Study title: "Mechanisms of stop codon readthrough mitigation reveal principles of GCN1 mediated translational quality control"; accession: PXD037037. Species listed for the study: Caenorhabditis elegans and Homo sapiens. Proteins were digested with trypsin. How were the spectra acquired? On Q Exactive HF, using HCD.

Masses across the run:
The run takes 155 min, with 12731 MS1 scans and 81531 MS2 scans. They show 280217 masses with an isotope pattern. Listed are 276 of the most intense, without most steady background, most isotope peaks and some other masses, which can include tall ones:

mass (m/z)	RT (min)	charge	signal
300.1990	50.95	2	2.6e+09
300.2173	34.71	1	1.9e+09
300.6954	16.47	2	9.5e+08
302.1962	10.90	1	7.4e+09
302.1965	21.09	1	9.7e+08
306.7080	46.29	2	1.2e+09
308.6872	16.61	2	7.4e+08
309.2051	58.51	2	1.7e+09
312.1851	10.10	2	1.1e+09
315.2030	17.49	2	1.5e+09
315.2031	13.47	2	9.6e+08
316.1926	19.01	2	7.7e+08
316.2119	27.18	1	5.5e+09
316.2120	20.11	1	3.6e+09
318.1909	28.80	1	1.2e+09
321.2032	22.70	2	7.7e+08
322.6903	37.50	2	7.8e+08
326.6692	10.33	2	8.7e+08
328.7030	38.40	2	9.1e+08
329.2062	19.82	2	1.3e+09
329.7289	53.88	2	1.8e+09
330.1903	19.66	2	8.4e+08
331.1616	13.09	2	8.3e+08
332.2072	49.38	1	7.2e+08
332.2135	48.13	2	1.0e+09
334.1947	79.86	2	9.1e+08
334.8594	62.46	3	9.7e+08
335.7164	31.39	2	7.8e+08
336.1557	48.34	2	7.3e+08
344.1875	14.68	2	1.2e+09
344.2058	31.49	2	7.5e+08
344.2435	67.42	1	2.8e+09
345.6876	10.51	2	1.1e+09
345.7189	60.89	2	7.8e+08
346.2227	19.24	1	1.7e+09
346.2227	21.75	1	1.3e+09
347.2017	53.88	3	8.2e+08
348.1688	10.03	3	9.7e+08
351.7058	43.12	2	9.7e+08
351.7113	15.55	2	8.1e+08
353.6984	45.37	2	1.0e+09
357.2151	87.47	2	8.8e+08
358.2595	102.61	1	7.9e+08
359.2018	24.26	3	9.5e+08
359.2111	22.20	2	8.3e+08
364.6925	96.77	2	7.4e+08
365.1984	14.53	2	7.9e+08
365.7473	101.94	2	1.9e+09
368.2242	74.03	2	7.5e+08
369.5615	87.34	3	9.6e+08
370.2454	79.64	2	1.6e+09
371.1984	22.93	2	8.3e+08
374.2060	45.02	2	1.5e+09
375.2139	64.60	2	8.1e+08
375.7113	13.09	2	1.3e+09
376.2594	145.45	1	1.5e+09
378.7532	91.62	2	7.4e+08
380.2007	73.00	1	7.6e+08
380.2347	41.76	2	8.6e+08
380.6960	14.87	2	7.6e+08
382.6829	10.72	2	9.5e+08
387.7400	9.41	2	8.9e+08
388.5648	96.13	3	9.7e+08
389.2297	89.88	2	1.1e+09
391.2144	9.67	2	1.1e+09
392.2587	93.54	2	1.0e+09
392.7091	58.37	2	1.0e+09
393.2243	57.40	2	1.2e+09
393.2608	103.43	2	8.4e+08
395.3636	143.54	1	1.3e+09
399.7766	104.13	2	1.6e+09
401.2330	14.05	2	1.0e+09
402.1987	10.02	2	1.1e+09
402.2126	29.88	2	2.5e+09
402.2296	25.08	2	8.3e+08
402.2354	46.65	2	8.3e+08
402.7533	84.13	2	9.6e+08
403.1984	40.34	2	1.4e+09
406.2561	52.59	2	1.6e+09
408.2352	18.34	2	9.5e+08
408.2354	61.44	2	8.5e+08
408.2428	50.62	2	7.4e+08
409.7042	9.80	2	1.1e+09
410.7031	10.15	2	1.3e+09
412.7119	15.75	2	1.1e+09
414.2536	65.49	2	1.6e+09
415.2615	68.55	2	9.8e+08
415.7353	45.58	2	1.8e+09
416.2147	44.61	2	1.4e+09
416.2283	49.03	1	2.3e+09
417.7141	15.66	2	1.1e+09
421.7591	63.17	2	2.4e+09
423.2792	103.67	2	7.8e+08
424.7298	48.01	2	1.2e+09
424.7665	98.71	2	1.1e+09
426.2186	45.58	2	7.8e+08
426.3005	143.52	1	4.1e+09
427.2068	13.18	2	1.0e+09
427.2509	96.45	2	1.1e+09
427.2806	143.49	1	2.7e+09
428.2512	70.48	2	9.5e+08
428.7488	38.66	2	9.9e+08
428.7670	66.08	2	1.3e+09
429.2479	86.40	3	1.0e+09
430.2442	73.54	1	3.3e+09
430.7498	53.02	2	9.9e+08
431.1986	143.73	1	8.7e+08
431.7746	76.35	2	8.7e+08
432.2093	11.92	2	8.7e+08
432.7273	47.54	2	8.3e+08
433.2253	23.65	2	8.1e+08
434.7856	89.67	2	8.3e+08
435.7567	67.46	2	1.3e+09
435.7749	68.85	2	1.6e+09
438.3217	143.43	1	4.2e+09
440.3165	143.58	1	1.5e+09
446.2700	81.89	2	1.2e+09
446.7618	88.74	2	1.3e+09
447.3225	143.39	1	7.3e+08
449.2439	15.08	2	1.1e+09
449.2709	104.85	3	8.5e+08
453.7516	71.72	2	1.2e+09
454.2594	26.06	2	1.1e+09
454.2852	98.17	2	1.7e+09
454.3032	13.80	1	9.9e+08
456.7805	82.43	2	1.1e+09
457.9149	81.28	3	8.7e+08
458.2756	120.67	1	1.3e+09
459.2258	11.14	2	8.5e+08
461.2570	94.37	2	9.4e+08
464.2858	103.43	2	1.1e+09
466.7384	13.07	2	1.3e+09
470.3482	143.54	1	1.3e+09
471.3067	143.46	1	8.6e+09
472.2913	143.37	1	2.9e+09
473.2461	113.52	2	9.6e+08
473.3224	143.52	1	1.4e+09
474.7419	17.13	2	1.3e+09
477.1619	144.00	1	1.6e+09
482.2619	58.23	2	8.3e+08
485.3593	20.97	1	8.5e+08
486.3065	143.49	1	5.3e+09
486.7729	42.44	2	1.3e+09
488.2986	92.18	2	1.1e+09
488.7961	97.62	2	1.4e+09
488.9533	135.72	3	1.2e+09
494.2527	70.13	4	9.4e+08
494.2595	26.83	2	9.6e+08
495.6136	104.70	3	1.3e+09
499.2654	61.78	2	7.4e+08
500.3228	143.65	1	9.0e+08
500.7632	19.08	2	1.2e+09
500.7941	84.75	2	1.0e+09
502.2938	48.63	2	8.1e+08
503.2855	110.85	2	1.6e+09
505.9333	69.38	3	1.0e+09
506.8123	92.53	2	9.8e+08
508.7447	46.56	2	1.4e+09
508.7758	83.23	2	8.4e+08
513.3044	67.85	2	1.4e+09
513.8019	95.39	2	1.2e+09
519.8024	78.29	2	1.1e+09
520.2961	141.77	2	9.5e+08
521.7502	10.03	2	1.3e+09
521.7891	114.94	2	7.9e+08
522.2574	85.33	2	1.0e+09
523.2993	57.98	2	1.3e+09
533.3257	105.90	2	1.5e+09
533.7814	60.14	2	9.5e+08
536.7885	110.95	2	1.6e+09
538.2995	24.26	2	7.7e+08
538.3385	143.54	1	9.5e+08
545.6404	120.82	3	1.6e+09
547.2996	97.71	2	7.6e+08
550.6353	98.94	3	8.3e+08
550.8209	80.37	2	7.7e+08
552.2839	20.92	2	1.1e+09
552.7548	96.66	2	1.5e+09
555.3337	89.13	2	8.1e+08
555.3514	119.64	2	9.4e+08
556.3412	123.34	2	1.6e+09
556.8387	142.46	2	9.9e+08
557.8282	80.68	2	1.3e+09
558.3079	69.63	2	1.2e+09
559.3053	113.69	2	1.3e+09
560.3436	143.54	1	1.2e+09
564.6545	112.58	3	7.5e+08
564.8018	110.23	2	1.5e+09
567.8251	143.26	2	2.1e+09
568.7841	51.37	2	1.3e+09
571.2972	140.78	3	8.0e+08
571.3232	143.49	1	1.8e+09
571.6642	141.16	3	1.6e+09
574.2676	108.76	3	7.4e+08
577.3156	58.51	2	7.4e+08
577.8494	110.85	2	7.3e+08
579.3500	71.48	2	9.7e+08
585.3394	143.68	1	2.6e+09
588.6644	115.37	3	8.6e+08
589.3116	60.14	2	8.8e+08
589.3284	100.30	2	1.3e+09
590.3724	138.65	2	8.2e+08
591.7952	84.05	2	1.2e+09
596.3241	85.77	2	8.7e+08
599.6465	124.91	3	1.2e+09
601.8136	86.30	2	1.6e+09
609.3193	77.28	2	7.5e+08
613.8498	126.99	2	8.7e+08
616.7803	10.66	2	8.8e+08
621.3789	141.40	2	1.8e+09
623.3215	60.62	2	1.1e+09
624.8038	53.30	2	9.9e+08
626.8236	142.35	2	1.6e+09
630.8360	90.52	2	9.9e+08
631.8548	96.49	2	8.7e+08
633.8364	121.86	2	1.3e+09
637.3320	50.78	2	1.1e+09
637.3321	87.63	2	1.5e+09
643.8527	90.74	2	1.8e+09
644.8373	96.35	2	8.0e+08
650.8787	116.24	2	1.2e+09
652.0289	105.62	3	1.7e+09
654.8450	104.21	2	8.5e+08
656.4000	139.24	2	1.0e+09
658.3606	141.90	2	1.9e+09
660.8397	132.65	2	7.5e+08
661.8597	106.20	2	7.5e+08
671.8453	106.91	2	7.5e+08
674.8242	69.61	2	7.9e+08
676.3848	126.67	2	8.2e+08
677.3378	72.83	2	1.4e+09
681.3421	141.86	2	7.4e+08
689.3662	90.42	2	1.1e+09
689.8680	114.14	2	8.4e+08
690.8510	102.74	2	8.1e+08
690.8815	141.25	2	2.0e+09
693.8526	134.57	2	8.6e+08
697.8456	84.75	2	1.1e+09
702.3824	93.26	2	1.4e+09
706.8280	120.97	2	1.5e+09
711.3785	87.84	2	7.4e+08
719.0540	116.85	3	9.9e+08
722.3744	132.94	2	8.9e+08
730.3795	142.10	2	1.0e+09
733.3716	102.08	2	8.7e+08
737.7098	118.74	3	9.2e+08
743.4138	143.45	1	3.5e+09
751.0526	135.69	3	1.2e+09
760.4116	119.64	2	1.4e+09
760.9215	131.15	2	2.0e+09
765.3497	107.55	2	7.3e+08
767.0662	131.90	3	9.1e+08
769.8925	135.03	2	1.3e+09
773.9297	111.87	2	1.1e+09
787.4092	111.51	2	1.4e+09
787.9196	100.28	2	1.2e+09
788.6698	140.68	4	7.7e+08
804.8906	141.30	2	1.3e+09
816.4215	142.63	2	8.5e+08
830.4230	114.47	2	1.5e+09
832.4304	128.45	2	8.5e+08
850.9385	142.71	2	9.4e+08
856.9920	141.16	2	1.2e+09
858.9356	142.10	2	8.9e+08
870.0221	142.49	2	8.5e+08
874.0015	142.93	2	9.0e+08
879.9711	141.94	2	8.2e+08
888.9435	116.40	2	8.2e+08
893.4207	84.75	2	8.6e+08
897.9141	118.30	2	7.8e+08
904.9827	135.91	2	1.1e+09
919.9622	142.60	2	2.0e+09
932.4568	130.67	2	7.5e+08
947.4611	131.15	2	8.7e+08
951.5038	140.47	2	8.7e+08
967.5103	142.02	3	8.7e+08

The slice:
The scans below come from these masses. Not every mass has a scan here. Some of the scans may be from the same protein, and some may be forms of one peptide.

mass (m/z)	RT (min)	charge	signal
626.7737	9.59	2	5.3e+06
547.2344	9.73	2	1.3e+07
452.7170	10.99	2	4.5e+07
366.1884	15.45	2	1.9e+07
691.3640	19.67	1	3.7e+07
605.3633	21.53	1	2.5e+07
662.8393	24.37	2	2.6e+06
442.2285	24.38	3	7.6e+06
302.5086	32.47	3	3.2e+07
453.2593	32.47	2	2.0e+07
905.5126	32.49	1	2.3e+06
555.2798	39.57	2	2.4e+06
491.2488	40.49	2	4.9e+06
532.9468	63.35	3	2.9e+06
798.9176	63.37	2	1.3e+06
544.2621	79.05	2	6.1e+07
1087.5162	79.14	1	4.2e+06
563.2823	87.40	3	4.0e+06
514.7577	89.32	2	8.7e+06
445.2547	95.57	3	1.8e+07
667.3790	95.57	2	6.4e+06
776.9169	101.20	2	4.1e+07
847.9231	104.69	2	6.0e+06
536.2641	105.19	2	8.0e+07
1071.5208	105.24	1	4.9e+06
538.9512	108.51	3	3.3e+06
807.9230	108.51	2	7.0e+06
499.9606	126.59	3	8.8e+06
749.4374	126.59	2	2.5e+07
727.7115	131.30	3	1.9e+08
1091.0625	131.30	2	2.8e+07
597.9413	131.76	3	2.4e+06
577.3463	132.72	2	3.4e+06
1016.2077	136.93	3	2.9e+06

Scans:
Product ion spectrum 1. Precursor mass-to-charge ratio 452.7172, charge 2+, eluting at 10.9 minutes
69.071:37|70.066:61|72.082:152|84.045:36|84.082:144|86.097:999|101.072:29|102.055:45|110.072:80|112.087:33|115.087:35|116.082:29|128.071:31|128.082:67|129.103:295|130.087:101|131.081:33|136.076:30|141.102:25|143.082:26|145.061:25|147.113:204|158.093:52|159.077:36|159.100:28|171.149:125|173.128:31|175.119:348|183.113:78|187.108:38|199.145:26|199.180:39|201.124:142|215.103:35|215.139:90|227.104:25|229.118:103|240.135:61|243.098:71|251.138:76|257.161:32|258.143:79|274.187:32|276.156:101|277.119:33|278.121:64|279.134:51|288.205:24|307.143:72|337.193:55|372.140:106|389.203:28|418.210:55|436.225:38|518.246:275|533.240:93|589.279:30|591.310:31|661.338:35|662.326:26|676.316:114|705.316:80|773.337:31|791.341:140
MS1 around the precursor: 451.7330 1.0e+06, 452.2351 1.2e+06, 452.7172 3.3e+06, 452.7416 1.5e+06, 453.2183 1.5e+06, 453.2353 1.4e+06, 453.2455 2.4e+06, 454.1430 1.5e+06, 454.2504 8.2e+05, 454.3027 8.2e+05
Fragment matches: {"imm(E-H2O)": 84.045, "imm(K-NH3)": 84.082, "imm(L/I)": 86.097, "imm(E)": 102.055, "y1-H2O+": 129.103, "y1-NH3+": 130.087, "y1+": 147.113, "a2+": 201.124, "b2+": 229.118, "y2-H2O+": 258.143, "y2+": 276.156, "y6+": 676.316, "y7-H2O+": 773.337, "y7+": 791.341}
Plausible peptides: {"IDAAEEEK": "60%", "anything else": "40%"}

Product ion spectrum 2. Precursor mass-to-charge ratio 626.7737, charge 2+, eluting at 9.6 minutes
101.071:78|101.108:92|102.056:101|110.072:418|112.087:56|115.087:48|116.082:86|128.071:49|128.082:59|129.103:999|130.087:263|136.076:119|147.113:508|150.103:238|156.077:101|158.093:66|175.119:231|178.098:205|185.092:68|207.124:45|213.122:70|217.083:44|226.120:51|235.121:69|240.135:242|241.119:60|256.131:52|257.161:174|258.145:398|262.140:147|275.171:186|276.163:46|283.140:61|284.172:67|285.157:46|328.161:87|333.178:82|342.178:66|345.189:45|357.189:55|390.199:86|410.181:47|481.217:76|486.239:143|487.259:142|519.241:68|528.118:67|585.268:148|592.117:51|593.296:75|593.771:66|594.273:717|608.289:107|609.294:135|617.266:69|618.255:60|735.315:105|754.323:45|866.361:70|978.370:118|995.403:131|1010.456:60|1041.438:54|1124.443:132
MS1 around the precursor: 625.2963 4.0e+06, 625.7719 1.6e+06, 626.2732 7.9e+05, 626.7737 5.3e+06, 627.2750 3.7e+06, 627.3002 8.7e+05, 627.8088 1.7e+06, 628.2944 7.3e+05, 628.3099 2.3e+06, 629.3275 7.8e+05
Fragment matches: {"imm(Q)": 101.071, "a1+": 101.108, "imm(E)": 102.056, "y1-H2O+": 129.103, "y1-NH3+": 130.087, "y1+": 147.113, "b2-H2O+": 240.135, "b2-NH3+": 241.119, "y2-H2O+": 257.161, "b2+": 258.145, "y2+": 275.171, "y3+": 390.199, "y4+": 519.241, "precursor-NH3++": 618.255, "y6+": 735.315, "y7+": 866.361, "b8+": 978.370, "y8+": 995.403, "y9+": 1124.443}
Plausible peptides: {"KEEMSEEDQK": "99%"}

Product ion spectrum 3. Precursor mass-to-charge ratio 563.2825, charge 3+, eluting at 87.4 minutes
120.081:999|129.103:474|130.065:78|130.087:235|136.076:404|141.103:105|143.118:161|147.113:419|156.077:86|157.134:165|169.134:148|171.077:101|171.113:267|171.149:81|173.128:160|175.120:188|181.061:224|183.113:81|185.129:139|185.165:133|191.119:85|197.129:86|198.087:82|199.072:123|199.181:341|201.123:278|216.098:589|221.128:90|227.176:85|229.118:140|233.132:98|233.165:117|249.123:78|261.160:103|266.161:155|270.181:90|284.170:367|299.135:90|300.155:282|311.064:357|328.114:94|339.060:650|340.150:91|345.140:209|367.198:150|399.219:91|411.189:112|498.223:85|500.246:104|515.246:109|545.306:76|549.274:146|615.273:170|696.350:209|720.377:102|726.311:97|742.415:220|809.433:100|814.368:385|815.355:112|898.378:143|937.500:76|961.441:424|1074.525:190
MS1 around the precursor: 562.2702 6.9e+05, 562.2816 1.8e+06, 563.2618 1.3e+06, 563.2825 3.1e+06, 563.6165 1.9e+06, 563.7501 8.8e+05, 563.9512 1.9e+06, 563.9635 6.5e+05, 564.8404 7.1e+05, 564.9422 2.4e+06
Fragment matches: {"imm(F)": 120.081, "y1-H2O+": 129.103, "y1-NH3+": 130.087, "y1+": 147.113, "b2-H2O+": 198.087, "b2-NH3+": 199.072, "b2+": 216.098, "y2-H2O+": 266.161, "int. VAV": 270.181, "y2+": 284.170, "y5-H2O++": 299.135, "int. EVA": 300.155, "b3-NH3+": 328.114, "b3+": 345.140, "b5-NH3+": 498.223, "y4+": 500.246, "b5+": 515.246, "y5+": 615.273, "y6-NH3+": 726.311, "y7+": 814.368, "y8+": 961.441, "y9+": 1074.525}
Plausible peptides: {"SQEVAVIFAQDTDHK": "99%"}

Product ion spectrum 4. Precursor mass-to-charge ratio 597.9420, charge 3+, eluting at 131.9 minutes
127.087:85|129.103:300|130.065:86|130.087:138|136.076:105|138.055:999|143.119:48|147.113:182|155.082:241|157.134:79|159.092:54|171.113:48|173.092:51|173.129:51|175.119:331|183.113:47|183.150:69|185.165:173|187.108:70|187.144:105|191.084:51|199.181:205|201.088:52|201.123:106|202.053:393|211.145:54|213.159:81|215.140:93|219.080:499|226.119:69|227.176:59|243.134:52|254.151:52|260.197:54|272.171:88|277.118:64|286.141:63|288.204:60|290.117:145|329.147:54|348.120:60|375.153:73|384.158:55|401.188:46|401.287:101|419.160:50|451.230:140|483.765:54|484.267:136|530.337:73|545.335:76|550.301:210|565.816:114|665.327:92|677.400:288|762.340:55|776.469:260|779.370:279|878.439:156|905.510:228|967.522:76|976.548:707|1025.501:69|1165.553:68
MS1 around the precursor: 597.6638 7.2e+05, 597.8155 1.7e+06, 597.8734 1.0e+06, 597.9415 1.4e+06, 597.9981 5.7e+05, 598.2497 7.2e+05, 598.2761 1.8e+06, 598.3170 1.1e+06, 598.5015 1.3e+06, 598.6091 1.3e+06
Fragment matches: {"b2-CH4SO+": 155.082, "y1+": 175.119, "a2+": 191.084, "b2+": 219.080, "y3++": 226.119, "int. VND": 329.147, "b4-H2O+": 401.188, "y3+": 451.230, "y4+": 550.301, "y5+": 665.327, "y6-NH3+": 762.340, "y6+": 779.370, "y7+": 878.439, "y8+": 1025.501}
Plausible peptides: {"AM(ox)SIM(ox)NSFVNDVFER": "99%"}

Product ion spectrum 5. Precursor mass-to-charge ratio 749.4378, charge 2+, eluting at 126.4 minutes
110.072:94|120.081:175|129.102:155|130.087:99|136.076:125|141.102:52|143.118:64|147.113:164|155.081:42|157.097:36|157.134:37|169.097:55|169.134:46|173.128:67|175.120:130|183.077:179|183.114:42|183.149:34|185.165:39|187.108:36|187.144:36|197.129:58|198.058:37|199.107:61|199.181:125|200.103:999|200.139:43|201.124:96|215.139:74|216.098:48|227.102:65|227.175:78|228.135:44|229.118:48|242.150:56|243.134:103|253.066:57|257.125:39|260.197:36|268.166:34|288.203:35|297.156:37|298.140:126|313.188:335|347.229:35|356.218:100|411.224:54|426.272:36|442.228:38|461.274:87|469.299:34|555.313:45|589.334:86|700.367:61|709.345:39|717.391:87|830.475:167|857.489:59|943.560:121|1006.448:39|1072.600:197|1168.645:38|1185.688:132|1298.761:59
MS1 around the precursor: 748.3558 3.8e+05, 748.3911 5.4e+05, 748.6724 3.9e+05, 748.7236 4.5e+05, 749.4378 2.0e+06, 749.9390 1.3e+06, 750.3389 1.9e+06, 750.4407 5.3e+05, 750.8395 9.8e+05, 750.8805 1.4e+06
Fragment matches: {"y1-H2O+": 129.102, "y1-NH3+": 130.087, "y1+": 147.113, "int. TV-CO": 173.128, "b2-NH3+": 183.077, "int. TV-H2O": 183.114, "int. II-CO": 199.181, "b2+": 200.103, "int. TV": 201.124, "int. IE-CO": 215.139, "int. NT": 216.098, "int. II": 227.175, "int. QI": 242.150, "int. IE": 243.134, "int. QQ": 257.125, "b3+": 313.188, "y3+": 347.229, "int. IIE": 356.218, "b4+": 426.272, "y4+": 461.274, "int. IIEI": 469.299, "b5+": 555.313, "y5+": 589.334, "y6-NH3+": 700.367, "y6+": 717.391, "y7+": 830.475, "y8+": 943.560, "y9+": 1072.600, "y10+": 1185.688, "y11+": 1298.761}
Plausible peptides: {"AQIIEILQQNTVK": "99%"}

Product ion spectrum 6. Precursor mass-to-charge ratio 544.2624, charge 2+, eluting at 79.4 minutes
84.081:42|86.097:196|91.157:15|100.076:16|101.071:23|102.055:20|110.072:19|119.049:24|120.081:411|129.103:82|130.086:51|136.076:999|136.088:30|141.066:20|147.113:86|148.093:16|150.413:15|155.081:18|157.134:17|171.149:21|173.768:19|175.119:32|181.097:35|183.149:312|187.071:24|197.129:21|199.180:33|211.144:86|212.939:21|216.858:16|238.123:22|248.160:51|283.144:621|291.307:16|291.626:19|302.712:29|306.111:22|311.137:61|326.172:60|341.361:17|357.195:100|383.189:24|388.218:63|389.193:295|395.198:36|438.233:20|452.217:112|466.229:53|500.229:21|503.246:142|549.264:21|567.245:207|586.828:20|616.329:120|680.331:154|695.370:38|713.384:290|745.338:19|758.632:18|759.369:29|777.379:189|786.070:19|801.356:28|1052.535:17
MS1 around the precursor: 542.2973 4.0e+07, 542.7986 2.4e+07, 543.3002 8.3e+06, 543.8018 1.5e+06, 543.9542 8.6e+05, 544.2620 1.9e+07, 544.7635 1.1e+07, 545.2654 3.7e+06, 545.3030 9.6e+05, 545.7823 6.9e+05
Fragment matches: {"imm(K-NH3)": 84.081, "imm(L/I)": 86.097, "imm(F)": 120.081, "y1-H2O+": 129.103, "y1-NH3+": 130.086, "imm(Y)": 136.076, "y1+": 147.113, "int. PL-CO": 183.149, "int. PL": 211.144, "y2+": 248.160, "a2+": 283.144, "int. GM(ox)T": 306.111, "b2+": 311.137, "int. PLD": 326.172, "y7-CH4SO++": 357.195, "y4-CH4SO+": 388.218, "y7++": 389.193, "y3+": 395.198, "y4+": 452.217, "y5-CH4SO+": 503.246, "y5+": 567.245, "y6-CH4SO+": 616.329, "y6+": 680.331, "y7-CH4SO+": 713.384, "y7-H2O+": 759.369, "y7+": 777.379}
Plausible peptides: {"YFPLDGM(ox)TK": "99%"}

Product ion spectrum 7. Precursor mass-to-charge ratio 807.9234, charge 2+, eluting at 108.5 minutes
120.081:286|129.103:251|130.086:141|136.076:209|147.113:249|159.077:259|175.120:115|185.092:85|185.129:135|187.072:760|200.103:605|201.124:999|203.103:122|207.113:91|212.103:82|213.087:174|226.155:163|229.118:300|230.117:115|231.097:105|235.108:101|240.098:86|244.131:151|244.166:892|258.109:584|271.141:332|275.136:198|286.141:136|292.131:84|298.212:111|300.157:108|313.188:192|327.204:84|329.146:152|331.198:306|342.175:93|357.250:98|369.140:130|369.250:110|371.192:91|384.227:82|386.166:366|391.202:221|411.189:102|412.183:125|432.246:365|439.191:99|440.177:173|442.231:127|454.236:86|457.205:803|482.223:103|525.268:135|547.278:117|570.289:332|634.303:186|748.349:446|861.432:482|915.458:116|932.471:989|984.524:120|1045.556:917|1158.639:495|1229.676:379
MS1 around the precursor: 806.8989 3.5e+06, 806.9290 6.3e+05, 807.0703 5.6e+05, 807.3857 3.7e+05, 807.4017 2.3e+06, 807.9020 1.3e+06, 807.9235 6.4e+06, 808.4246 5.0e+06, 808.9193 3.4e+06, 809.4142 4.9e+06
Fragment matches: {"y1-H2O+": 129.103, "y1-NH3+": 130.086, "y1+": 147.113, "a2+": 159.077, "int. SP": 185.092, "int. AL": 185.129, "b2+": 187.072, "int. AQ": 200.103, "y2-H2O+": 226.155, "a3+": 230.117, "b3-H2O+": 240.098, "y2+": 244.166, "b3+": 258.109, "int. AAQ": 271.141, "int. TSP": 286.141, "int. ALI": 298.212, "y3-H2O+": 313.188, "y3+": 331.198, "int. AAQA": 342.175, "b4-NH3+": 369.140, "int. ALIA": 369.250, "int. AQAL": 384.227, "b4+": 386.166, "y4+": 432.246, "b5-H2O+": 439.191, "b5-NH3+": 440.177, "b5+": 457.205, "y5+": 547.278, "b6+": 570.289, "y6+": 634.303, "y7+": 748.349, "y8+": 861.432, "y9+": 932.471, "y10+": 1045.556, "y11+": 1158.639, "y12+": 1229.676}
Plausible peptides: {"DAAQALIAINSDTSPK": "99%"}

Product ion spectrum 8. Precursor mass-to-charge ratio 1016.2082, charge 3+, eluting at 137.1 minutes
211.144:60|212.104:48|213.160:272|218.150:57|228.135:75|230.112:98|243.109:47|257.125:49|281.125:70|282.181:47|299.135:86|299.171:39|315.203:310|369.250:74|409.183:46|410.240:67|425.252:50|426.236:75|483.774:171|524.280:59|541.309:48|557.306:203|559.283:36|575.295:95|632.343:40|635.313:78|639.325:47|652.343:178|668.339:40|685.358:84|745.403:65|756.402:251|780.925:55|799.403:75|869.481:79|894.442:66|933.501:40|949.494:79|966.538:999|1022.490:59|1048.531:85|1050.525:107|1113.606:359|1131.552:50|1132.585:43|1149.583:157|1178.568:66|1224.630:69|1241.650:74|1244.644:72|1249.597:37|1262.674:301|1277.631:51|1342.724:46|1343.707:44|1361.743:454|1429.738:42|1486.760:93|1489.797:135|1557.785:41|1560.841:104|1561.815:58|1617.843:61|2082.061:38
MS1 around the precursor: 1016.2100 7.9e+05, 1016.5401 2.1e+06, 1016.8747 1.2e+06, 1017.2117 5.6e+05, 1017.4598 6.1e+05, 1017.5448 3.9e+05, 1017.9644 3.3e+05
Fragment matches: {"int. PL": 211.144, "int. TQ-H2O": 212.104, "b2+": 213.160, "y2+": 218.150, "int. VQ": 228.135, "int. TQ": 230.112, "int. QN": 243.109, "int. QAG": 257.125, "int. PLA": 282.181, "int. VQA": 299.171, "y3+": 315.203, "b4+": 369.250, "int. PLAQ": 410.240, "y4-H2O+": 425.252, "y4-NH3+": 426.236, "y9++": 483.774, "int. PLAQN": 524.280, "y5+": 557.306, "b11++": 575.295, "int. PLAQNQ": 652.343, "y6-NH3+": 668.339, "y6+": 685.358, "b14++": 745.403, "y7+": 756.402, "b15++": 780.925, "y8+": 869.481, "b9+": 933.501, "y18++": 949.494, "y9+": 966.538, "b10+": 1048.531, "y10+": 1113.606, "b11-NH3+": 1132.585, "b11+": 1149.583, "y11-NH3+": 1224.630, "y11+": 1241.650, "b12-H2O+": 1244.644, "b12+": 1262.674, "y12+": 1342.724, "b13-H2O+": 1343.707, "b13+": 1361.743, "y13+": 1429.738, "y14+": 1486.760, "b14+": 1489.797, "y15+": 1557.785, "b15+": 1560.841, "b16+": 1617.843}
Plausible peptides: {"VLVGVNVDHDTLVQAGSTQFPLAQNQPAK": "99%"}

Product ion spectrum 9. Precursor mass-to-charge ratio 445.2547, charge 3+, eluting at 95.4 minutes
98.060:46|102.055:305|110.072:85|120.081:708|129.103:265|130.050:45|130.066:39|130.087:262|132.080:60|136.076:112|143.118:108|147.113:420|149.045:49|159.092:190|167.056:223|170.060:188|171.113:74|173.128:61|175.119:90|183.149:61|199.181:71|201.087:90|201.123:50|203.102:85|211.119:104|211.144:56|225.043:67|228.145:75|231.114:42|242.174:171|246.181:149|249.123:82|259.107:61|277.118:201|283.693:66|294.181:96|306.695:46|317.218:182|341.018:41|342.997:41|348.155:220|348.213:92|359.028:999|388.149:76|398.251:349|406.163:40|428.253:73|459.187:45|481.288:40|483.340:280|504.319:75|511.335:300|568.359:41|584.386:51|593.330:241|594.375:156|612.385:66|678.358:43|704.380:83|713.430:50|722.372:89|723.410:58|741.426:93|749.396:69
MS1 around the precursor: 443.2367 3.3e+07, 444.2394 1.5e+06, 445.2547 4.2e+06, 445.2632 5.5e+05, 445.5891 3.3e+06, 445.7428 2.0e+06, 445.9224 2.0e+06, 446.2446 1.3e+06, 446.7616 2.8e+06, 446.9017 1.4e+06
Fragment matches: {"imm(E)": 102.055, "imm(F)": 120.081, "y1-H2O+": 129.103, "y1-NH3+": 130.087, "y1+": 147.113, "b2-NH3+": 211.119, "b2+": 228.145, "y2+": 246.181, "b6++": 306.695, "y3+": 317.218, "int. FEA": 348.155, "int. EFE-H2O": 388.149, "b4+": 398.251, "int. EFE": 406.163, "y4-H2O+": 428.253, "a5+": 483.340, "b5+": 511.335, "a6+": 584.386, "y5+": 593.330, "b6-H2O+": 594.375, "b6+": 612.385, "a7+": 713.430, "y6+": 722.372, "b7-H2O+": 723.410, "b7+": 741.426}
Plausible peptides: {"ARLGLTEFEAVK": "99%"}

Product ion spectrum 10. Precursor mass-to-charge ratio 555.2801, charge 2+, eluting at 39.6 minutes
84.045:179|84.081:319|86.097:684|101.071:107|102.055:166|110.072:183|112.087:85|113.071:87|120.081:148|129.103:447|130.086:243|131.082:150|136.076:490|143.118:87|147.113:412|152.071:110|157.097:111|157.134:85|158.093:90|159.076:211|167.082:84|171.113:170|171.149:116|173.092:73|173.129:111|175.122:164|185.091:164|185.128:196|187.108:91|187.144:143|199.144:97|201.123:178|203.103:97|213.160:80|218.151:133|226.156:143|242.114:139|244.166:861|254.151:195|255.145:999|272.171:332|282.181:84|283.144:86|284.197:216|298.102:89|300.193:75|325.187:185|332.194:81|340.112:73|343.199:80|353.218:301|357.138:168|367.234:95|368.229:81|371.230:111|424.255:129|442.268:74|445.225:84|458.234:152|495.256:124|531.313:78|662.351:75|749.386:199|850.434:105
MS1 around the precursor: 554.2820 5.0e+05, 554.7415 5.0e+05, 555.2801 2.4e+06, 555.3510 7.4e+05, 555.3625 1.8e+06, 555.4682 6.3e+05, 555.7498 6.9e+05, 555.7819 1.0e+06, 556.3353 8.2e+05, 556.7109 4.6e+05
Fragment matches: {"imm(K-NH3)": 84.081, "y1-H2O+": 129.103, "y1-NH3+": 130.086, "a2+": 131.082, "y1+": 147.113, "b2+": 159.076, "y2-H2O+": 226.156, "b3-H2O+": 242.114, "y2+": 244.166, "y5+": 531.313, "y6+": 662.351, "y7+": 749.386, "y8+": 850.434}
Plausible peptides: {"ASTTSMTSVPK": "99%"}

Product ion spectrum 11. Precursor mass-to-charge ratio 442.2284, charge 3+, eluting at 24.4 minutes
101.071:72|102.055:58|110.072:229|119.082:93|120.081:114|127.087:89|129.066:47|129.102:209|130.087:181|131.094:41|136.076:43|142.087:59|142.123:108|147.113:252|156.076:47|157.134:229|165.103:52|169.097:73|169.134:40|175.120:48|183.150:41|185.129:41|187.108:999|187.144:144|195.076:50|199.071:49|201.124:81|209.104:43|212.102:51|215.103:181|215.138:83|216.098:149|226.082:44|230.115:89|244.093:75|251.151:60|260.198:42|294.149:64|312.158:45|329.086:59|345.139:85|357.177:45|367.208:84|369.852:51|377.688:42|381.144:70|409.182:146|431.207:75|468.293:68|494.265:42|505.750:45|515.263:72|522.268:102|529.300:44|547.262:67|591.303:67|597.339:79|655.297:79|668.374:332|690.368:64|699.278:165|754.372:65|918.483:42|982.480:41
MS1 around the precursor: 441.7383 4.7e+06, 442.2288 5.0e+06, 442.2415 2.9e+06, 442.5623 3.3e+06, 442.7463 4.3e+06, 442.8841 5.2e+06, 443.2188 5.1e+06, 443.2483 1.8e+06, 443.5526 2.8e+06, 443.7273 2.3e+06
Fragment matches: {"imm(Q)": 101.071, "imm(H)": 110.072, "y1-H2O+": 129.102, "y1-NH3+": 130.087, "y1+": 147.113, "a2+": 187.144, "b2+": 215.138, "y2+": 294.149, "int. TQD": 345.139, "int. QDI": 357.177, "y3-CH4SO+": 367.208, "y6++": 377.688, "y3+": 431.207, "y9-NH3++": 547.262, "y5-CH4SO+": 591.303, "y5+": 655.297, "y6-CH4SO+": 690.368, "y6+": 754.372, "y8-CH4SO+": 918.483, "y8+": 982.480}
Plausible peptides: {"LTQDIVSHHM(ox)K": "99%"}

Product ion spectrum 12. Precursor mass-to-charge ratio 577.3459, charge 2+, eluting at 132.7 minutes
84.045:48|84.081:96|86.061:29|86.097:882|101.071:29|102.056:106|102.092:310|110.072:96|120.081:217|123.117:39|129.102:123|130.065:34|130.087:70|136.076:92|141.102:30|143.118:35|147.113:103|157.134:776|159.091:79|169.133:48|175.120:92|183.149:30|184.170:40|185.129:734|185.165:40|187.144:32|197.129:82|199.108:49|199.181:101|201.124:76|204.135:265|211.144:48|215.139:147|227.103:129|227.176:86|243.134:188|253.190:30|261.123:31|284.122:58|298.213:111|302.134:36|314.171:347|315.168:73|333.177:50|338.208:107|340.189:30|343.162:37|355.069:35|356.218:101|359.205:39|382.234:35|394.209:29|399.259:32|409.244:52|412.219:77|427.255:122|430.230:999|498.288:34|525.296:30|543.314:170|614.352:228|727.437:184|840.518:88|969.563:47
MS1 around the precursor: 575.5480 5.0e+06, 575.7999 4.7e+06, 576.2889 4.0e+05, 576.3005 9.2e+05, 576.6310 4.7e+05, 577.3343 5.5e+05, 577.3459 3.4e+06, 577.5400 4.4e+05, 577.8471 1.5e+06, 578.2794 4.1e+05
Fragment matches: {"imm(E-H2O)": 84.045, "imm(K-NH3)": 84.081, "imm(L/I)": 86.097, "imm(E)": 102.056, "y1-H2O+": 129.102, "y1-NH3+": 130.087, "y1+": 147.113, "a2+": 157.134, "int. LP-CO": 183.149, "b2+": 185.129, "int. PE-CO": 199.108, "int. LL-CO": 199.181, "y2+": 204.135, "int. LP": 211.144, "int. LE-CO": 215.139, "int. PE": 227.103, "int. LL": 227.176, "int. LE": 243.134, "int. PEG": 284.122, "int. LLA": 298.213, "b3+": 314.171, "y3-H2O+": 315.168, "y3+": 333.177, "int. LEL-H2O": 338.208, "int. LPE": 340.189, "int. LEL": 356.218, "a4+": 399.259, "b4-H2O+": 409.244, "y4-H2O+": 412.219, "b4+": 427.255, "y4+": 430.230, "y5+": 543.314, "y6+": 614.352, "y7+": 727.437, "y8+": 840.518, "y9+": 969.563}
Plausible peptides: {"ALELLALPEGK": "99%"}

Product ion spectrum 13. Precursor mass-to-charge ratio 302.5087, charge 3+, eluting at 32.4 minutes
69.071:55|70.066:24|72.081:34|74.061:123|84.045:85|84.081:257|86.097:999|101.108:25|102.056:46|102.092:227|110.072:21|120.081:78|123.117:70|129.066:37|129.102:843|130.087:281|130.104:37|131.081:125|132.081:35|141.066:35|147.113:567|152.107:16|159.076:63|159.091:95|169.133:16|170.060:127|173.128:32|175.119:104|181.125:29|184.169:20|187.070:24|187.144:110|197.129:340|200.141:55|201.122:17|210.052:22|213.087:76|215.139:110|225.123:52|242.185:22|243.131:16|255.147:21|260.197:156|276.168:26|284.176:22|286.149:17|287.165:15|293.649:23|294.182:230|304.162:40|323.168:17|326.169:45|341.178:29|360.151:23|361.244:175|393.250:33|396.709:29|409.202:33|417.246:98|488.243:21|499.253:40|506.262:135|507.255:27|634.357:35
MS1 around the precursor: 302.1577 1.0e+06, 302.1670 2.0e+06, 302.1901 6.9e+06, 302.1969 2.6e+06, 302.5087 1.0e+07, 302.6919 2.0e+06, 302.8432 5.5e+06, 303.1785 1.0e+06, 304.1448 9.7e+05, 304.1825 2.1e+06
Fragment matches: {"imm(P)": 70.066, "y1++": 74.061, "imm(K-NH3)": 84.081, "imm(L/I)": 86.097, "imm(K)": 101.108, "imm(F)": 120.081, "y1-H2O+": 129.102, "y1-NH3+": 130.087, "y1-H2O+ isotope": 130.104, "y1+": 147.113, "a2+": 173.128, "b2+": 201.122, "y2+": 294.182, "y7++": 396.709, "y3+": 409.202, "y4-H2O+": 488.243, "y4+": 506.262, "y5+": 634.357}
Plausible peptides: {"ISAKPDFK": "99%"}

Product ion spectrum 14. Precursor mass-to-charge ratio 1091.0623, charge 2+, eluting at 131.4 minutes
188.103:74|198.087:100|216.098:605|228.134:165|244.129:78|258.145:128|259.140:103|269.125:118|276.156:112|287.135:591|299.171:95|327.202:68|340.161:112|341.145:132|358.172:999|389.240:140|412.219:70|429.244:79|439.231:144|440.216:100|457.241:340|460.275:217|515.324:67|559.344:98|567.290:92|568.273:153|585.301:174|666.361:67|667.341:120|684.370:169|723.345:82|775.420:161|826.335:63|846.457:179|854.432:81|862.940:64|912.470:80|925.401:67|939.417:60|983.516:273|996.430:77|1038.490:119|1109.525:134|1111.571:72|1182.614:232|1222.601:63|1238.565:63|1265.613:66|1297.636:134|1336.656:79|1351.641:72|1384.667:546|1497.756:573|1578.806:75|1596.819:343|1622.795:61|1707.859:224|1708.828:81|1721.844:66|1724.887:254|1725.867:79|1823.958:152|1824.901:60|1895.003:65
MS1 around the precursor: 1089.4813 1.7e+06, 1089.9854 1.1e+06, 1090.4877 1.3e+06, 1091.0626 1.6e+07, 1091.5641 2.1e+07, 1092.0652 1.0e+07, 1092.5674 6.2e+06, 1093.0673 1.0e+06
Fragment matches: {"a2+": 188.103, "b2-H2O+": 198.087, "b2+": 216.098, "int. VQ": 228.134, "int. TAA": 244.129, "y2-H2O+": 258.145, "a3+": 259.140, "b3-H2O+": 269.125, "y2+": 276.156, "b3+": 287.135, "int. AVQ": 299.171, "int. VQV": 327.202, "b4-H2O+": 340.161, "b4-NH3+": 341.145, "b4+": 358.172, "y3+": 389.240, "a5+": 429.244, "b5-H2O+": 439.231, "b5-NH3+": 440.216, "b5+": 457.241, "y4+": 460.275, "y5+": 559.344, "b6-H2O+": 567.290, "b6-NH3+": 568.273, "b6+": 585.301, "b7-H2O+": 666.361, "b7-NH3+": 667.341, "b7+": 684.370, "y7+": 775.420, "y8+": 846.457, "y16-NH3++": 854.432, "y16++": 862.940, "y17++": 912.470, "y9+": 983.516, "y10+": 1111.571, "y11+": 1182.614, "y12+": 1297.636, "y13+": 1384.667, "y14+": 1497.756, "y15-H2O+": 1578.806, "y15+": 1596.819, "b16+": 1622.795, "y16-NH3+": 1707.859, "b17+": 1721.844, "y16+": 1724.887, "y17+": 1823.958, "y18+": 1895.003}
Plausible peptides: {"NTAAVQVLSDAQHASEVALEK": "99%"}

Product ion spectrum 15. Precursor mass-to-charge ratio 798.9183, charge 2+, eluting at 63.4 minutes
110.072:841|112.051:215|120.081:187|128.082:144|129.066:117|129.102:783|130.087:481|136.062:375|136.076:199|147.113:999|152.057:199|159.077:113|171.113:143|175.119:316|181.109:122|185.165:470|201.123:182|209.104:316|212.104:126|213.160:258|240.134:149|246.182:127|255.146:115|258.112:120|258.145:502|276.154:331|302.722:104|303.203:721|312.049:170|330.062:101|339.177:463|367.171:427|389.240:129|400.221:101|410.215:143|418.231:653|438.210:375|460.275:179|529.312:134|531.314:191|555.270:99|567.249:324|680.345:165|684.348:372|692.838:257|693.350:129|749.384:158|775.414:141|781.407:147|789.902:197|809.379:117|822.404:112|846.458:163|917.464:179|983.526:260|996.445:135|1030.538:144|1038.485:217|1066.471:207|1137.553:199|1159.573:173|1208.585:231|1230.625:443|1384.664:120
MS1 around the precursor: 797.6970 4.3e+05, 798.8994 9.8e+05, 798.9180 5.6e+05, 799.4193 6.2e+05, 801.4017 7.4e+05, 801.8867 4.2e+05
Relative to scan 14, the neutral mass is about 584.29 Da lighter. Recurring here: that scan's y2+, y3+, y4+, y7+, y8+, y9+ and y13+. Shifted by that mass: that scan's b16+ to 1038.485 (b10+ here), b17+ to 1137.553 (b11+ here).
Fragment matches: {"imm(H)": 110.072, "y1-H2O+": 129.102, "y1-NH3+": 130.087, "y1+": 147.113, "a2+": 185.165, "b2+": 213.160, "y2-H2O+": 258.145, "y2+": 276.154, "y3+": 389.240, "y4+": 460.275, "y13++": 692.838, "y14++": 749.384, "y7+": 775.414, "precursor-H2O++": 789.902, "b8+": 822.404, "y8+": 846.458, "y9+": 983.526, "b10+": 1038.485, "b11+": 1137.553, "b12+": 1208.585, "y13+": 1384.664}
Plausible peptides: {"VLSDAQHASEVALEK": "99%"}

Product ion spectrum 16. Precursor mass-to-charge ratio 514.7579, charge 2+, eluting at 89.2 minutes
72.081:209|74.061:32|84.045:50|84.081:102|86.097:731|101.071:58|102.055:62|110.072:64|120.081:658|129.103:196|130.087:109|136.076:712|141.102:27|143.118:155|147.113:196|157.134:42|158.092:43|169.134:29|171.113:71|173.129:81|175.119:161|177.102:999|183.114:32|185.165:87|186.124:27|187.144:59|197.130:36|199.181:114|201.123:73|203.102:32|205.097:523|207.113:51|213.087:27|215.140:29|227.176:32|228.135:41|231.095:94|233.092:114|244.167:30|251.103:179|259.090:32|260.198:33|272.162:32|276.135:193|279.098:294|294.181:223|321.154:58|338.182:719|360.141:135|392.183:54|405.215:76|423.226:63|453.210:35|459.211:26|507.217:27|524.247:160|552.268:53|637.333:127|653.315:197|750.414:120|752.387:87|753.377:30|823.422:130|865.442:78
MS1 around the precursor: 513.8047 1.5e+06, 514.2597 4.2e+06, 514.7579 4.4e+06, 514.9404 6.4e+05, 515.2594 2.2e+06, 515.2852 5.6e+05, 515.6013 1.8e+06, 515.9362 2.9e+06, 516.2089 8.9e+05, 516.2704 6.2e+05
Fragment matches: {"imm(L/I)": 86.097, "imm(Y)": 136.076, "y1-NH3+": 158.092, "y1+": 175.119, "a2+": 251.103, "b2+": 279.098, "y2-NH3+": 321.154, "y2+": 338.182, "b3+": 392.183, "y3+": 453.210, "y4-NH3+": 507.217, "y4+": 524.247, "y5+": 637.333, "y6+": 750.414, "y7+": 865.442}
Plausible peptides: {"YDLIADYR": "99%"}

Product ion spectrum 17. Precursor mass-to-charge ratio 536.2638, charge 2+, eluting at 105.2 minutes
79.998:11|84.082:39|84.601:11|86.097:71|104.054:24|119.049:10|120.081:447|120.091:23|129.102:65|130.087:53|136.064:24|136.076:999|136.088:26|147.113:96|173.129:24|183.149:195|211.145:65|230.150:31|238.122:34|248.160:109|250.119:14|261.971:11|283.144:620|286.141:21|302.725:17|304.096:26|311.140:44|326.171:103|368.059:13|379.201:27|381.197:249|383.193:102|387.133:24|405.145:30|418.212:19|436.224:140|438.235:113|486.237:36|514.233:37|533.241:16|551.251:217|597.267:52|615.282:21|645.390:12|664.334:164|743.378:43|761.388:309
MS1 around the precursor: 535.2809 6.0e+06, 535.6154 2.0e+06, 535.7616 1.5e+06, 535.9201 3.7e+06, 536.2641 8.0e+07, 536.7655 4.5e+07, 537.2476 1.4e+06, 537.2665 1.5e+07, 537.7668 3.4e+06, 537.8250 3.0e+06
Relative to scan 6, this peptide measures about 16.00 Da lighter. Recurring here: scan 6's b2+, y1+ and y2+. Moved by the same mass: scan 6's y3+ to 379.201, y4+ to 436.224, y5+ to 551.251, y6+ to 664.334, y7+ to 761.388.
Fragment matches: {"imm(K-NH3)": 84.082, "imm(L/I)": 86.097, "imm(M)": 104.054, "imm(F)": 120.081, "y1-H2O+": 129.102, "y1-NH3+": 130.087, "imm(Y)": 136.076, "y1+": 147.113, "int. PL-CO": 183.149, "int. PL": 211.145, "y2-H2O+": 230.150, "y2+": 248.160, "a2+": 283.144, "int. LDG": 286.141, "int. DGM": 304.096, "b2+": 311.140, "int. PLD": 326.171, "y3+": 379.201, "y7++": 381.197, "int. PLDG": 383.193, "int. DGMT": 405.145, "y4-H2O+": 418.212, "y4+": 436.224, "int. PLDGM": 514.233, "y5-H2O+": 533.241, "y5+": 551.251, "int. PLDGMT": 615.282, "y6+": 664.334, "y7-H2O+": 743.378, "y7+": 761.388}
Plausible peptides: {"YFPLDGMTK": "99%"}

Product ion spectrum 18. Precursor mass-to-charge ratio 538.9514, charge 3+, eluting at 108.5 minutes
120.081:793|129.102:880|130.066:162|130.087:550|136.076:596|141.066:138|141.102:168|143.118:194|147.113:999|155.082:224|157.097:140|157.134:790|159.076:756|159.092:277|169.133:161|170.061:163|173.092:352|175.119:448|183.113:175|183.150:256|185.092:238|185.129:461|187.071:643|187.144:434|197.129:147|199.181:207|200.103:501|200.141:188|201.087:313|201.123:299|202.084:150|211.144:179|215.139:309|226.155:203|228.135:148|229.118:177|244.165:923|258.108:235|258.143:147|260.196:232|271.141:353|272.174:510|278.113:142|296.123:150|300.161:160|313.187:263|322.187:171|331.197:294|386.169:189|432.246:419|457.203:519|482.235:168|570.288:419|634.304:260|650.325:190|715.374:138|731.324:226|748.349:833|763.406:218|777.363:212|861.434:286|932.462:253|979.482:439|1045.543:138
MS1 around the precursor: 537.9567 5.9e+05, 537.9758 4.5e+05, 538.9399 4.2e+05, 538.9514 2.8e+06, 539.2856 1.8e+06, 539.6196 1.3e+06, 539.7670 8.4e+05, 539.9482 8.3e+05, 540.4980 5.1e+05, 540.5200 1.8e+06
The same neutral mass as scan 7, in a different charge state and at about the same time. Recurring here: scan 7's y2+, y3+, y4+, y6+, y7+, y8+, y9+ and y10+.
Fragment matches: {"y1-H2O+": 129.102, "y1-NH3+": 130.087, "y1+": 147.113, "y3-H2O++": 157.097, "a2+": 159.076, "b2+": 187.071, "y2-H2O+": 226.155, "y2+": 244.165, "b3+": 258.108, "int. AAQ": 271.141, "y3-H2O+": 313.187, "y3+": 331.197, "b4+": 386.169, "y4+": 432.246, "b5+": 457.203, "b6+": 570.288, "y6+": 634.304, "y7-NH3+": 731.324, "y7+": 748.349, "y8+": 861.434, "y9+": 932.462, "y10+": 1045.543}
Plausible peptides: {"DAAQALIAINSDTSPK": "99%"}

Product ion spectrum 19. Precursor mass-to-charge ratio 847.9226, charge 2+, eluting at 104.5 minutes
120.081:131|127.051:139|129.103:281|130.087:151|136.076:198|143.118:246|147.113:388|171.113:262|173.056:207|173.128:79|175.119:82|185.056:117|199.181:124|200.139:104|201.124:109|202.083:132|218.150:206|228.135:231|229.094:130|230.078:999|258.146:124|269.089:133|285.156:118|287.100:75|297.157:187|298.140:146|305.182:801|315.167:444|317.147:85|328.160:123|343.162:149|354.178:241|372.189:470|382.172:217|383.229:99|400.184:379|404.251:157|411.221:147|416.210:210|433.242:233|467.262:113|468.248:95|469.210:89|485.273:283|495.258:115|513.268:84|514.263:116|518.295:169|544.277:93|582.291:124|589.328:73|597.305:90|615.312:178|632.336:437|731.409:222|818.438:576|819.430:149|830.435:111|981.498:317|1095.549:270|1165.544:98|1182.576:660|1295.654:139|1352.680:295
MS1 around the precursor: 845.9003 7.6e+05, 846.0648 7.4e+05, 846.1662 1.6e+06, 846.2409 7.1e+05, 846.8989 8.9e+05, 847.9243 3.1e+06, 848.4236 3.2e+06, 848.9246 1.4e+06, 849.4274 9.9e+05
Fragment matches: {"y1-H2O+": 129.103, "y1-NH3+": 130.087, "imm(Y)": 136.076, "int. GL-CO": 143.118, "y1+": 147.113, "int. GL": 171.113, "b2+": 173.056, "y2-H2O+": 200.139, "y2-NH3+": 201.124, "a3+": 202.083, "y2+": 218.150, "int. GGL": 228.135, "int. NN": 229.094, "b3+": 230.078, "int. GLS": 258.146, "int. GGLG": 285.156, "y3+": 305.182, "a4+": 315.167, "int. VNN": 328.160, "b4+": 343.162, "a5+": 372.189, "b5-H2O+": 382.172, "b5+": 400.184, "y4+": 404.251, "a6+": 485.273, "b6-H2O+": 495.258, "b6+": 513.268, "y5+": 518.295, "b7-H2O+": 582.291, "y6-NH3+": 615.312, "y6+": 632.336, "y7+": 731.409, "y8+": 818.438, "y9+": 981.498, "y10+": 1095.549, "y11-NH3+": 1165.544, "y11+": 1182.576, "y12+": 1295.654, "y13+": 1352.680}
Plausible peptides: {"N(deam)GGLGLSNYSVNNVSAK": "99%"}

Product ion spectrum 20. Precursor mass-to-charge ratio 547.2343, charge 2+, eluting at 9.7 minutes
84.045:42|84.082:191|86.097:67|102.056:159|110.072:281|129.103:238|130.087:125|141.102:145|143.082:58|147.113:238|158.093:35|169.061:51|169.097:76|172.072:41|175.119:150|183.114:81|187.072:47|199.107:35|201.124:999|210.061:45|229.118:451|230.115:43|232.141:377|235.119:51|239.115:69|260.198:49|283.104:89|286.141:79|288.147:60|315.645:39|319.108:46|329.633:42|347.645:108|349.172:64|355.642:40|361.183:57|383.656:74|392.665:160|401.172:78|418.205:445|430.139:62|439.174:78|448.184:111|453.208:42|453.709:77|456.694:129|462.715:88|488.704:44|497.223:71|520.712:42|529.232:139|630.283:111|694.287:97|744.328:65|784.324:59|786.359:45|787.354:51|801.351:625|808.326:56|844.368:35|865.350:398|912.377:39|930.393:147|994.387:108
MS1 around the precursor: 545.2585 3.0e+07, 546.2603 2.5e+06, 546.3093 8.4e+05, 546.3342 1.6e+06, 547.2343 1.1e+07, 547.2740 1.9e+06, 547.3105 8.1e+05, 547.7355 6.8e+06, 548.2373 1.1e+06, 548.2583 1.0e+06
Fragment matches: {"imm(E-H2O)": 84.045, "imm(E)": 102.056, "y1-NH3+": 158.093, "int. EG-H2O": 169.061, "int. GN": 172.072, "y1+": 175.119, "int. EG": 187.072, "a2+": 201.124, "b2+": 229.118, "y2+": 232.141, "b3+": 286.141, "y6-CH4SO++": 315.645, "int. GNM(ox)": 319.108, "y6++": 347.645, "y3+": 361.183, "y4+": 418.205, "y5-H2O+": 529.232, "y6-CH4SO+": 630.283, "y6+": 694.287, "y7-CH4SO+": 744.328, "y8-CH4SO+": 801.351, "y7+": 808.326, "y8+": 865.350, "y9-CH4SO+": 930.393, "y9+": 994.387}
Plausible peptides: {"VEGNM(ox)EGEGR": "99%"}

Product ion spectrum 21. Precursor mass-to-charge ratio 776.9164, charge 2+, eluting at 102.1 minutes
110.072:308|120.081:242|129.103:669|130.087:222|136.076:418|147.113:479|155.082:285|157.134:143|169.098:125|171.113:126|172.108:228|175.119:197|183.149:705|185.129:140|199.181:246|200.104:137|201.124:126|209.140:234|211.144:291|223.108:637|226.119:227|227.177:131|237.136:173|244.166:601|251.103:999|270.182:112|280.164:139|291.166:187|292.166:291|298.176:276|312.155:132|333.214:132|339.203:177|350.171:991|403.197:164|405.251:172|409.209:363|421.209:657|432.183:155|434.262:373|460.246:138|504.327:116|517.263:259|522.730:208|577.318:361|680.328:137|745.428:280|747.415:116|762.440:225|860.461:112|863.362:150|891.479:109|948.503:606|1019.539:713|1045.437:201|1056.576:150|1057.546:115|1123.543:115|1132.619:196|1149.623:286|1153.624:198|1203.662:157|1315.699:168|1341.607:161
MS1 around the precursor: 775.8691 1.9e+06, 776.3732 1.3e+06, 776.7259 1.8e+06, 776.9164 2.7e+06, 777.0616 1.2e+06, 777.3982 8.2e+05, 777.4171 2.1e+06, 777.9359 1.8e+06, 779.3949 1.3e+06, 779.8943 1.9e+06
Fragment matches: {"y1-H2O+": 129.103, "y1-NH3+": 130.087, "imm(Y)": 136.076, "y1+": 147.113, "int. AI-CO": 157.134, "int. VA": 171.113, "int. AI": 185.129, "a2+": 223.108, "b2+": 251.103, "y3+": 333.214, "b3+": 350.171, "b4-H2O+": 403.197, "b4+": 421.209, "y4+": 434.262, "y8+": 762.440, "y9+": 891.479, "y10+": 948.503, "y11+": 1019.539, "y12+": 1132.619, "y13+": 1203.662}
Plausible peptides: {"SYVAIAGEGSAITSVK": "99%"}

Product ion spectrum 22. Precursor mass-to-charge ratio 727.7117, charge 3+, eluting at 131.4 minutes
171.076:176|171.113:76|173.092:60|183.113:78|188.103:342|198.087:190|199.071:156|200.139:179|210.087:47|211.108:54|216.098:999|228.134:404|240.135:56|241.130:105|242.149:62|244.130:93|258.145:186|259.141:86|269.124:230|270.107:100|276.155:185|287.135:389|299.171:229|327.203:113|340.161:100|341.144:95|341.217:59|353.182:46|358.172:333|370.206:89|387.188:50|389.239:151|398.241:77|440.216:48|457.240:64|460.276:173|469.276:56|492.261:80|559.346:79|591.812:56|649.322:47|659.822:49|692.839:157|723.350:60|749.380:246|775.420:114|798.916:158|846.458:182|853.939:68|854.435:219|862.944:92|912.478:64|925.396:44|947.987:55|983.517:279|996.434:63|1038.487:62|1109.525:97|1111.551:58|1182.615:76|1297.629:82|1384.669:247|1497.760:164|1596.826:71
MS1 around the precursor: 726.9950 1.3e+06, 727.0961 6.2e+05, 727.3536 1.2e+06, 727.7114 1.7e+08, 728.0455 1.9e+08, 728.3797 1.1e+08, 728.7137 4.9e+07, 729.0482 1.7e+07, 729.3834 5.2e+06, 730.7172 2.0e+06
The same neutral mass as scan 14, in a different charge state and at about the same time. The peaks in common include that scan's y9+, y11+, y12+, y13+, y14+, y15+, y16++ and y17++.
Fragment matches: {"int. AV": 171.113, "int. TA": 173.092, "a2+": 188.103, "b2-H2O+": 198.087, "b2-NH3+": 199.071, "int. VQ-CO": 200.139, "b2+": 216.098, "int. VQ": 228.134, "int. AAV": 242.149, "int. TAA": 244.130, "y2-H2O+": 258.145, "a3+": 259.141, "b3-H2O+": 269.124, "b3-NH3+": 270.107, "y2+": 276.155, "b3+": 287.135, "int. AVQ": 299.171, "int. VQV": 327.203, "b4-H2O+": 340.161, "b4-NH3+": 341.144, "int. QVL": 341.217, "b4+": 358.172, "int. AAVQ": 370.206, "int. LSDA": 387.188, "y3+": 389.239, "int. AVQV": 398.241, "b5-NH3+": 440.216, "b5+": 457.240, "y4+": 460.276, "y9++": 492.261, "y5+": 559.346, "y11++": 591.812, "y12++": 649.322, "b13-NH3++": 659.822, "y13++": 692.839, "y14++": 749.380, "y7+": 775.420, "y15++": 798.916, "y8+": 846.458, "y16-H2O++": 853.939, "y16-NH3++": 854.435, "y16++": 862.944, "y17++": 912.478, "y9+": 983.517, "y11+": 1182.615, "y12+": 1297.629, "y13+": 1384.669, "y14+": 1497.760, "y15+": 1596.826}
Plausible peptides: {"NTAAVQVLSDAQHASEVALEK": "99%"}

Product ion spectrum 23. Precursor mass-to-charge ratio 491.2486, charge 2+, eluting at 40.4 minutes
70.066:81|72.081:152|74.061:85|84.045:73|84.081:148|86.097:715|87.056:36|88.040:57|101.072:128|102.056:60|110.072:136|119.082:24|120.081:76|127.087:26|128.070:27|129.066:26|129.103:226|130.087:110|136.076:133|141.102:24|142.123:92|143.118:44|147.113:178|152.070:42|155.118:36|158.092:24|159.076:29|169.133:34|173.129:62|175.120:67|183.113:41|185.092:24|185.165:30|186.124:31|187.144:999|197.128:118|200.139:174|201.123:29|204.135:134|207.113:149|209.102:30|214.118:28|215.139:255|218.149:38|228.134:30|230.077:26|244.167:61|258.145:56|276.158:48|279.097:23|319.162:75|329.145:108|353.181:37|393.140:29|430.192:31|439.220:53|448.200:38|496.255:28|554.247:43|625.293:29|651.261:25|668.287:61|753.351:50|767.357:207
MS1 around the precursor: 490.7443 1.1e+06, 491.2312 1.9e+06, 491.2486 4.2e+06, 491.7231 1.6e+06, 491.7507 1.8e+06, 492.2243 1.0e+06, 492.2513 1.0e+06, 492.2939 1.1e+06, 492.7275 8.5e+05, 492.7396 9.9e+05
Fragment matches: {"imm(V)": 72.081, "a1+": 74.061, "imm(E-H2O)": 84.045, "imm(K-NH3)": 84.081, "imm(L/I)": 86.097, "imm(N)": 87.056, "imm(D)": 88.040, "imm(E)": 102.056, "y1-H2O+": 129.103, "y1-NH3+": 130.087, "imm(Y)": 136.076, "y1+": 147.113, "int. VN-CO": 186.124, "a2+": 187.144, "b2-H2O+": 197.128, "int. VN": 214.118, "b2+": 215.139, "int. ND": 230.077, "y2-H2O+": 258.145, "y2+": 276.158, "int. DY": 279.097, "int. VND": 329.145, "int. NDY": 393.140, "y3+": 439.220, "y4+": 554.247, "y5-NH3+": 651.261, "y5+": 668.287, "y6+": 767.357}
Plausible peptides: {"TIVNDYEK": "99%"}

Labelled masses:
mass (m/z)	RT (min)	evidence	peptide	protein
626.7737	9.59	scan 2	KEEMSEEDQK	rpn-1
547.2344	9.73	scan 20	VEGNM(ox)EGEGR	Peroxiredoxin-like 2A (Q22020)
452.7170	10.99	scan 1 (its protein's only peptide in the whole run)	IDAAEEEK (uncertain)	TNNI2, if the peptide is right (rests on one peptide)
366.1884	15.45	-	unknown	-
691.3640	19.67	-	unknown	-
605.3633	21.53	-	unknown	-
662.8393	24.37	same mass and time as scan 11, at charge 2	LTQDIVSHHM(ox)K	rpn-1
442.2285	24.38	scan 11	LTQDIVSHHM(ox)K	rpn-1
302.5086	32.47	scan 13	ISAKPDFK	F46H5.3
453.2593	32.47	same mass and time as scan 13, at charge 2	ISAKPDFK	F46H5.3
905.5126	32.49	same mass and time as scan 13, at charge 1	ISAKPDFK	F46H5.3
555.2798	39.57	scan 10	ASTTSMTSVPK	rpn-1
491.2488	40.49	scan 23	TIVNDYEK	mrpl-19
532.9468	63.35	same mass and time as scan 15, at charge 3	VLSDAQHASEVALEK	ucr-2.1
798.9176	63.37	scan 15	VLSDAQHASEVALEK	ucr-2.1
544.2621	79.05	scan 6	YFPLDGM(ox)TK	F46H5.3
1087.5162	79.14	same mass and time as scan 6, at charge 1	YFPLDGM(ox)TK	F46H5.3
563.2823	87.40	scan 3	SQEVAVIFAQDTDHK	csn-4
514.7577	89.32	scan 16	YDLIADYR	mrpl-19
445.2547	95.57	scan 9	ARLGLTEFEAVK	F46H5.3
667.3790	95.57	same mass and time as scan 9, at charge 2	ARLGLTEFEAVK	F46H5.3
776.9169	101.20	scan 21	SYVAIAGEGSAITSVK	ucr-2.1
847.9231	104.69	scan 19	N(deam)GGLGLSNYSVNNVSAK	ucr-2.1
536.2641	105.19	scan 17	YFPLDGMTK	F46H5.3
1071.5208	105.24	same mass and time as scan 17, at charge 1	YFPLDGMTK	F46H5.3
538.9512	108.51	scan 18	DAAQALIAINSDTSPK	csn-4
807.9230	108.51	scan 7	DAAQALIAINSDTSPK	csn-4
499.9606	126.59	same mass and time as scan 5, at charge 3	AQIIEILQQNTVK	dnj-20
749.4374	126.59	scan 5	AQIIEILQQNTVK	dnj-20
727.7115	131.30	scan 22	NTAAVQVLSDAQHASEVALEK	ucr-2.1
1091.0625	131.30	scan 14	NTAAVQVLSDAQHASEVALEK	ucr-2.1
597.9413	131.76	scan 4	AM(ox)SIM(ox)NSFVNDVFER	his-41 (or a close relative)
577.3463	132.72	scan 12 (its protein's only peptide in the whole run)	ALELLALPEGK	C27F2.4 (rests on one peptide)
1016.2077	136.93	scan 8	VLVGVNVDHDTLVQAGSTQFPLAQNQPAK	ucr-2.1

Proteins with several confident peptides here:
- Scans 2, 10 and 11: 3 peptides of 26S proteasome non-ATPase regulatory subunit 2 (rpn-1, Q9GZH5). These scans cover residues 30-39, 72-82 and 174-184 of its 981 residues.
- Scans 3, 7 and 18: 2 peptides of COP9 signalosome complex subunit 4 (csn-4, Q9N359). These scans cover residues 8-22 and 129-144 of its 412 residues.
- Scans 6, 9, 13 and 17: 3 peptides of Probable arginine kinase F46H5.3 (F46H5.3, Q10454). These scans cover residues 208-216, 331-338 and 369-380 of its 396 residues.
- Scans 8, 14, 15, 19, 21 and 22: 5 peptides of Peptidase_M16 domain-containing protein (ucr-2.1, G5EDD1). These scans cover residues 183-199, 215-243, 263-278 and 349-369 of its 424 residues.
- Scans 16 and 23: 2 peptides of Large ribosomal subunit protein bL19m (mrpl-19, Q95Y83). These scans cover residues 233-248 of its 288 residues.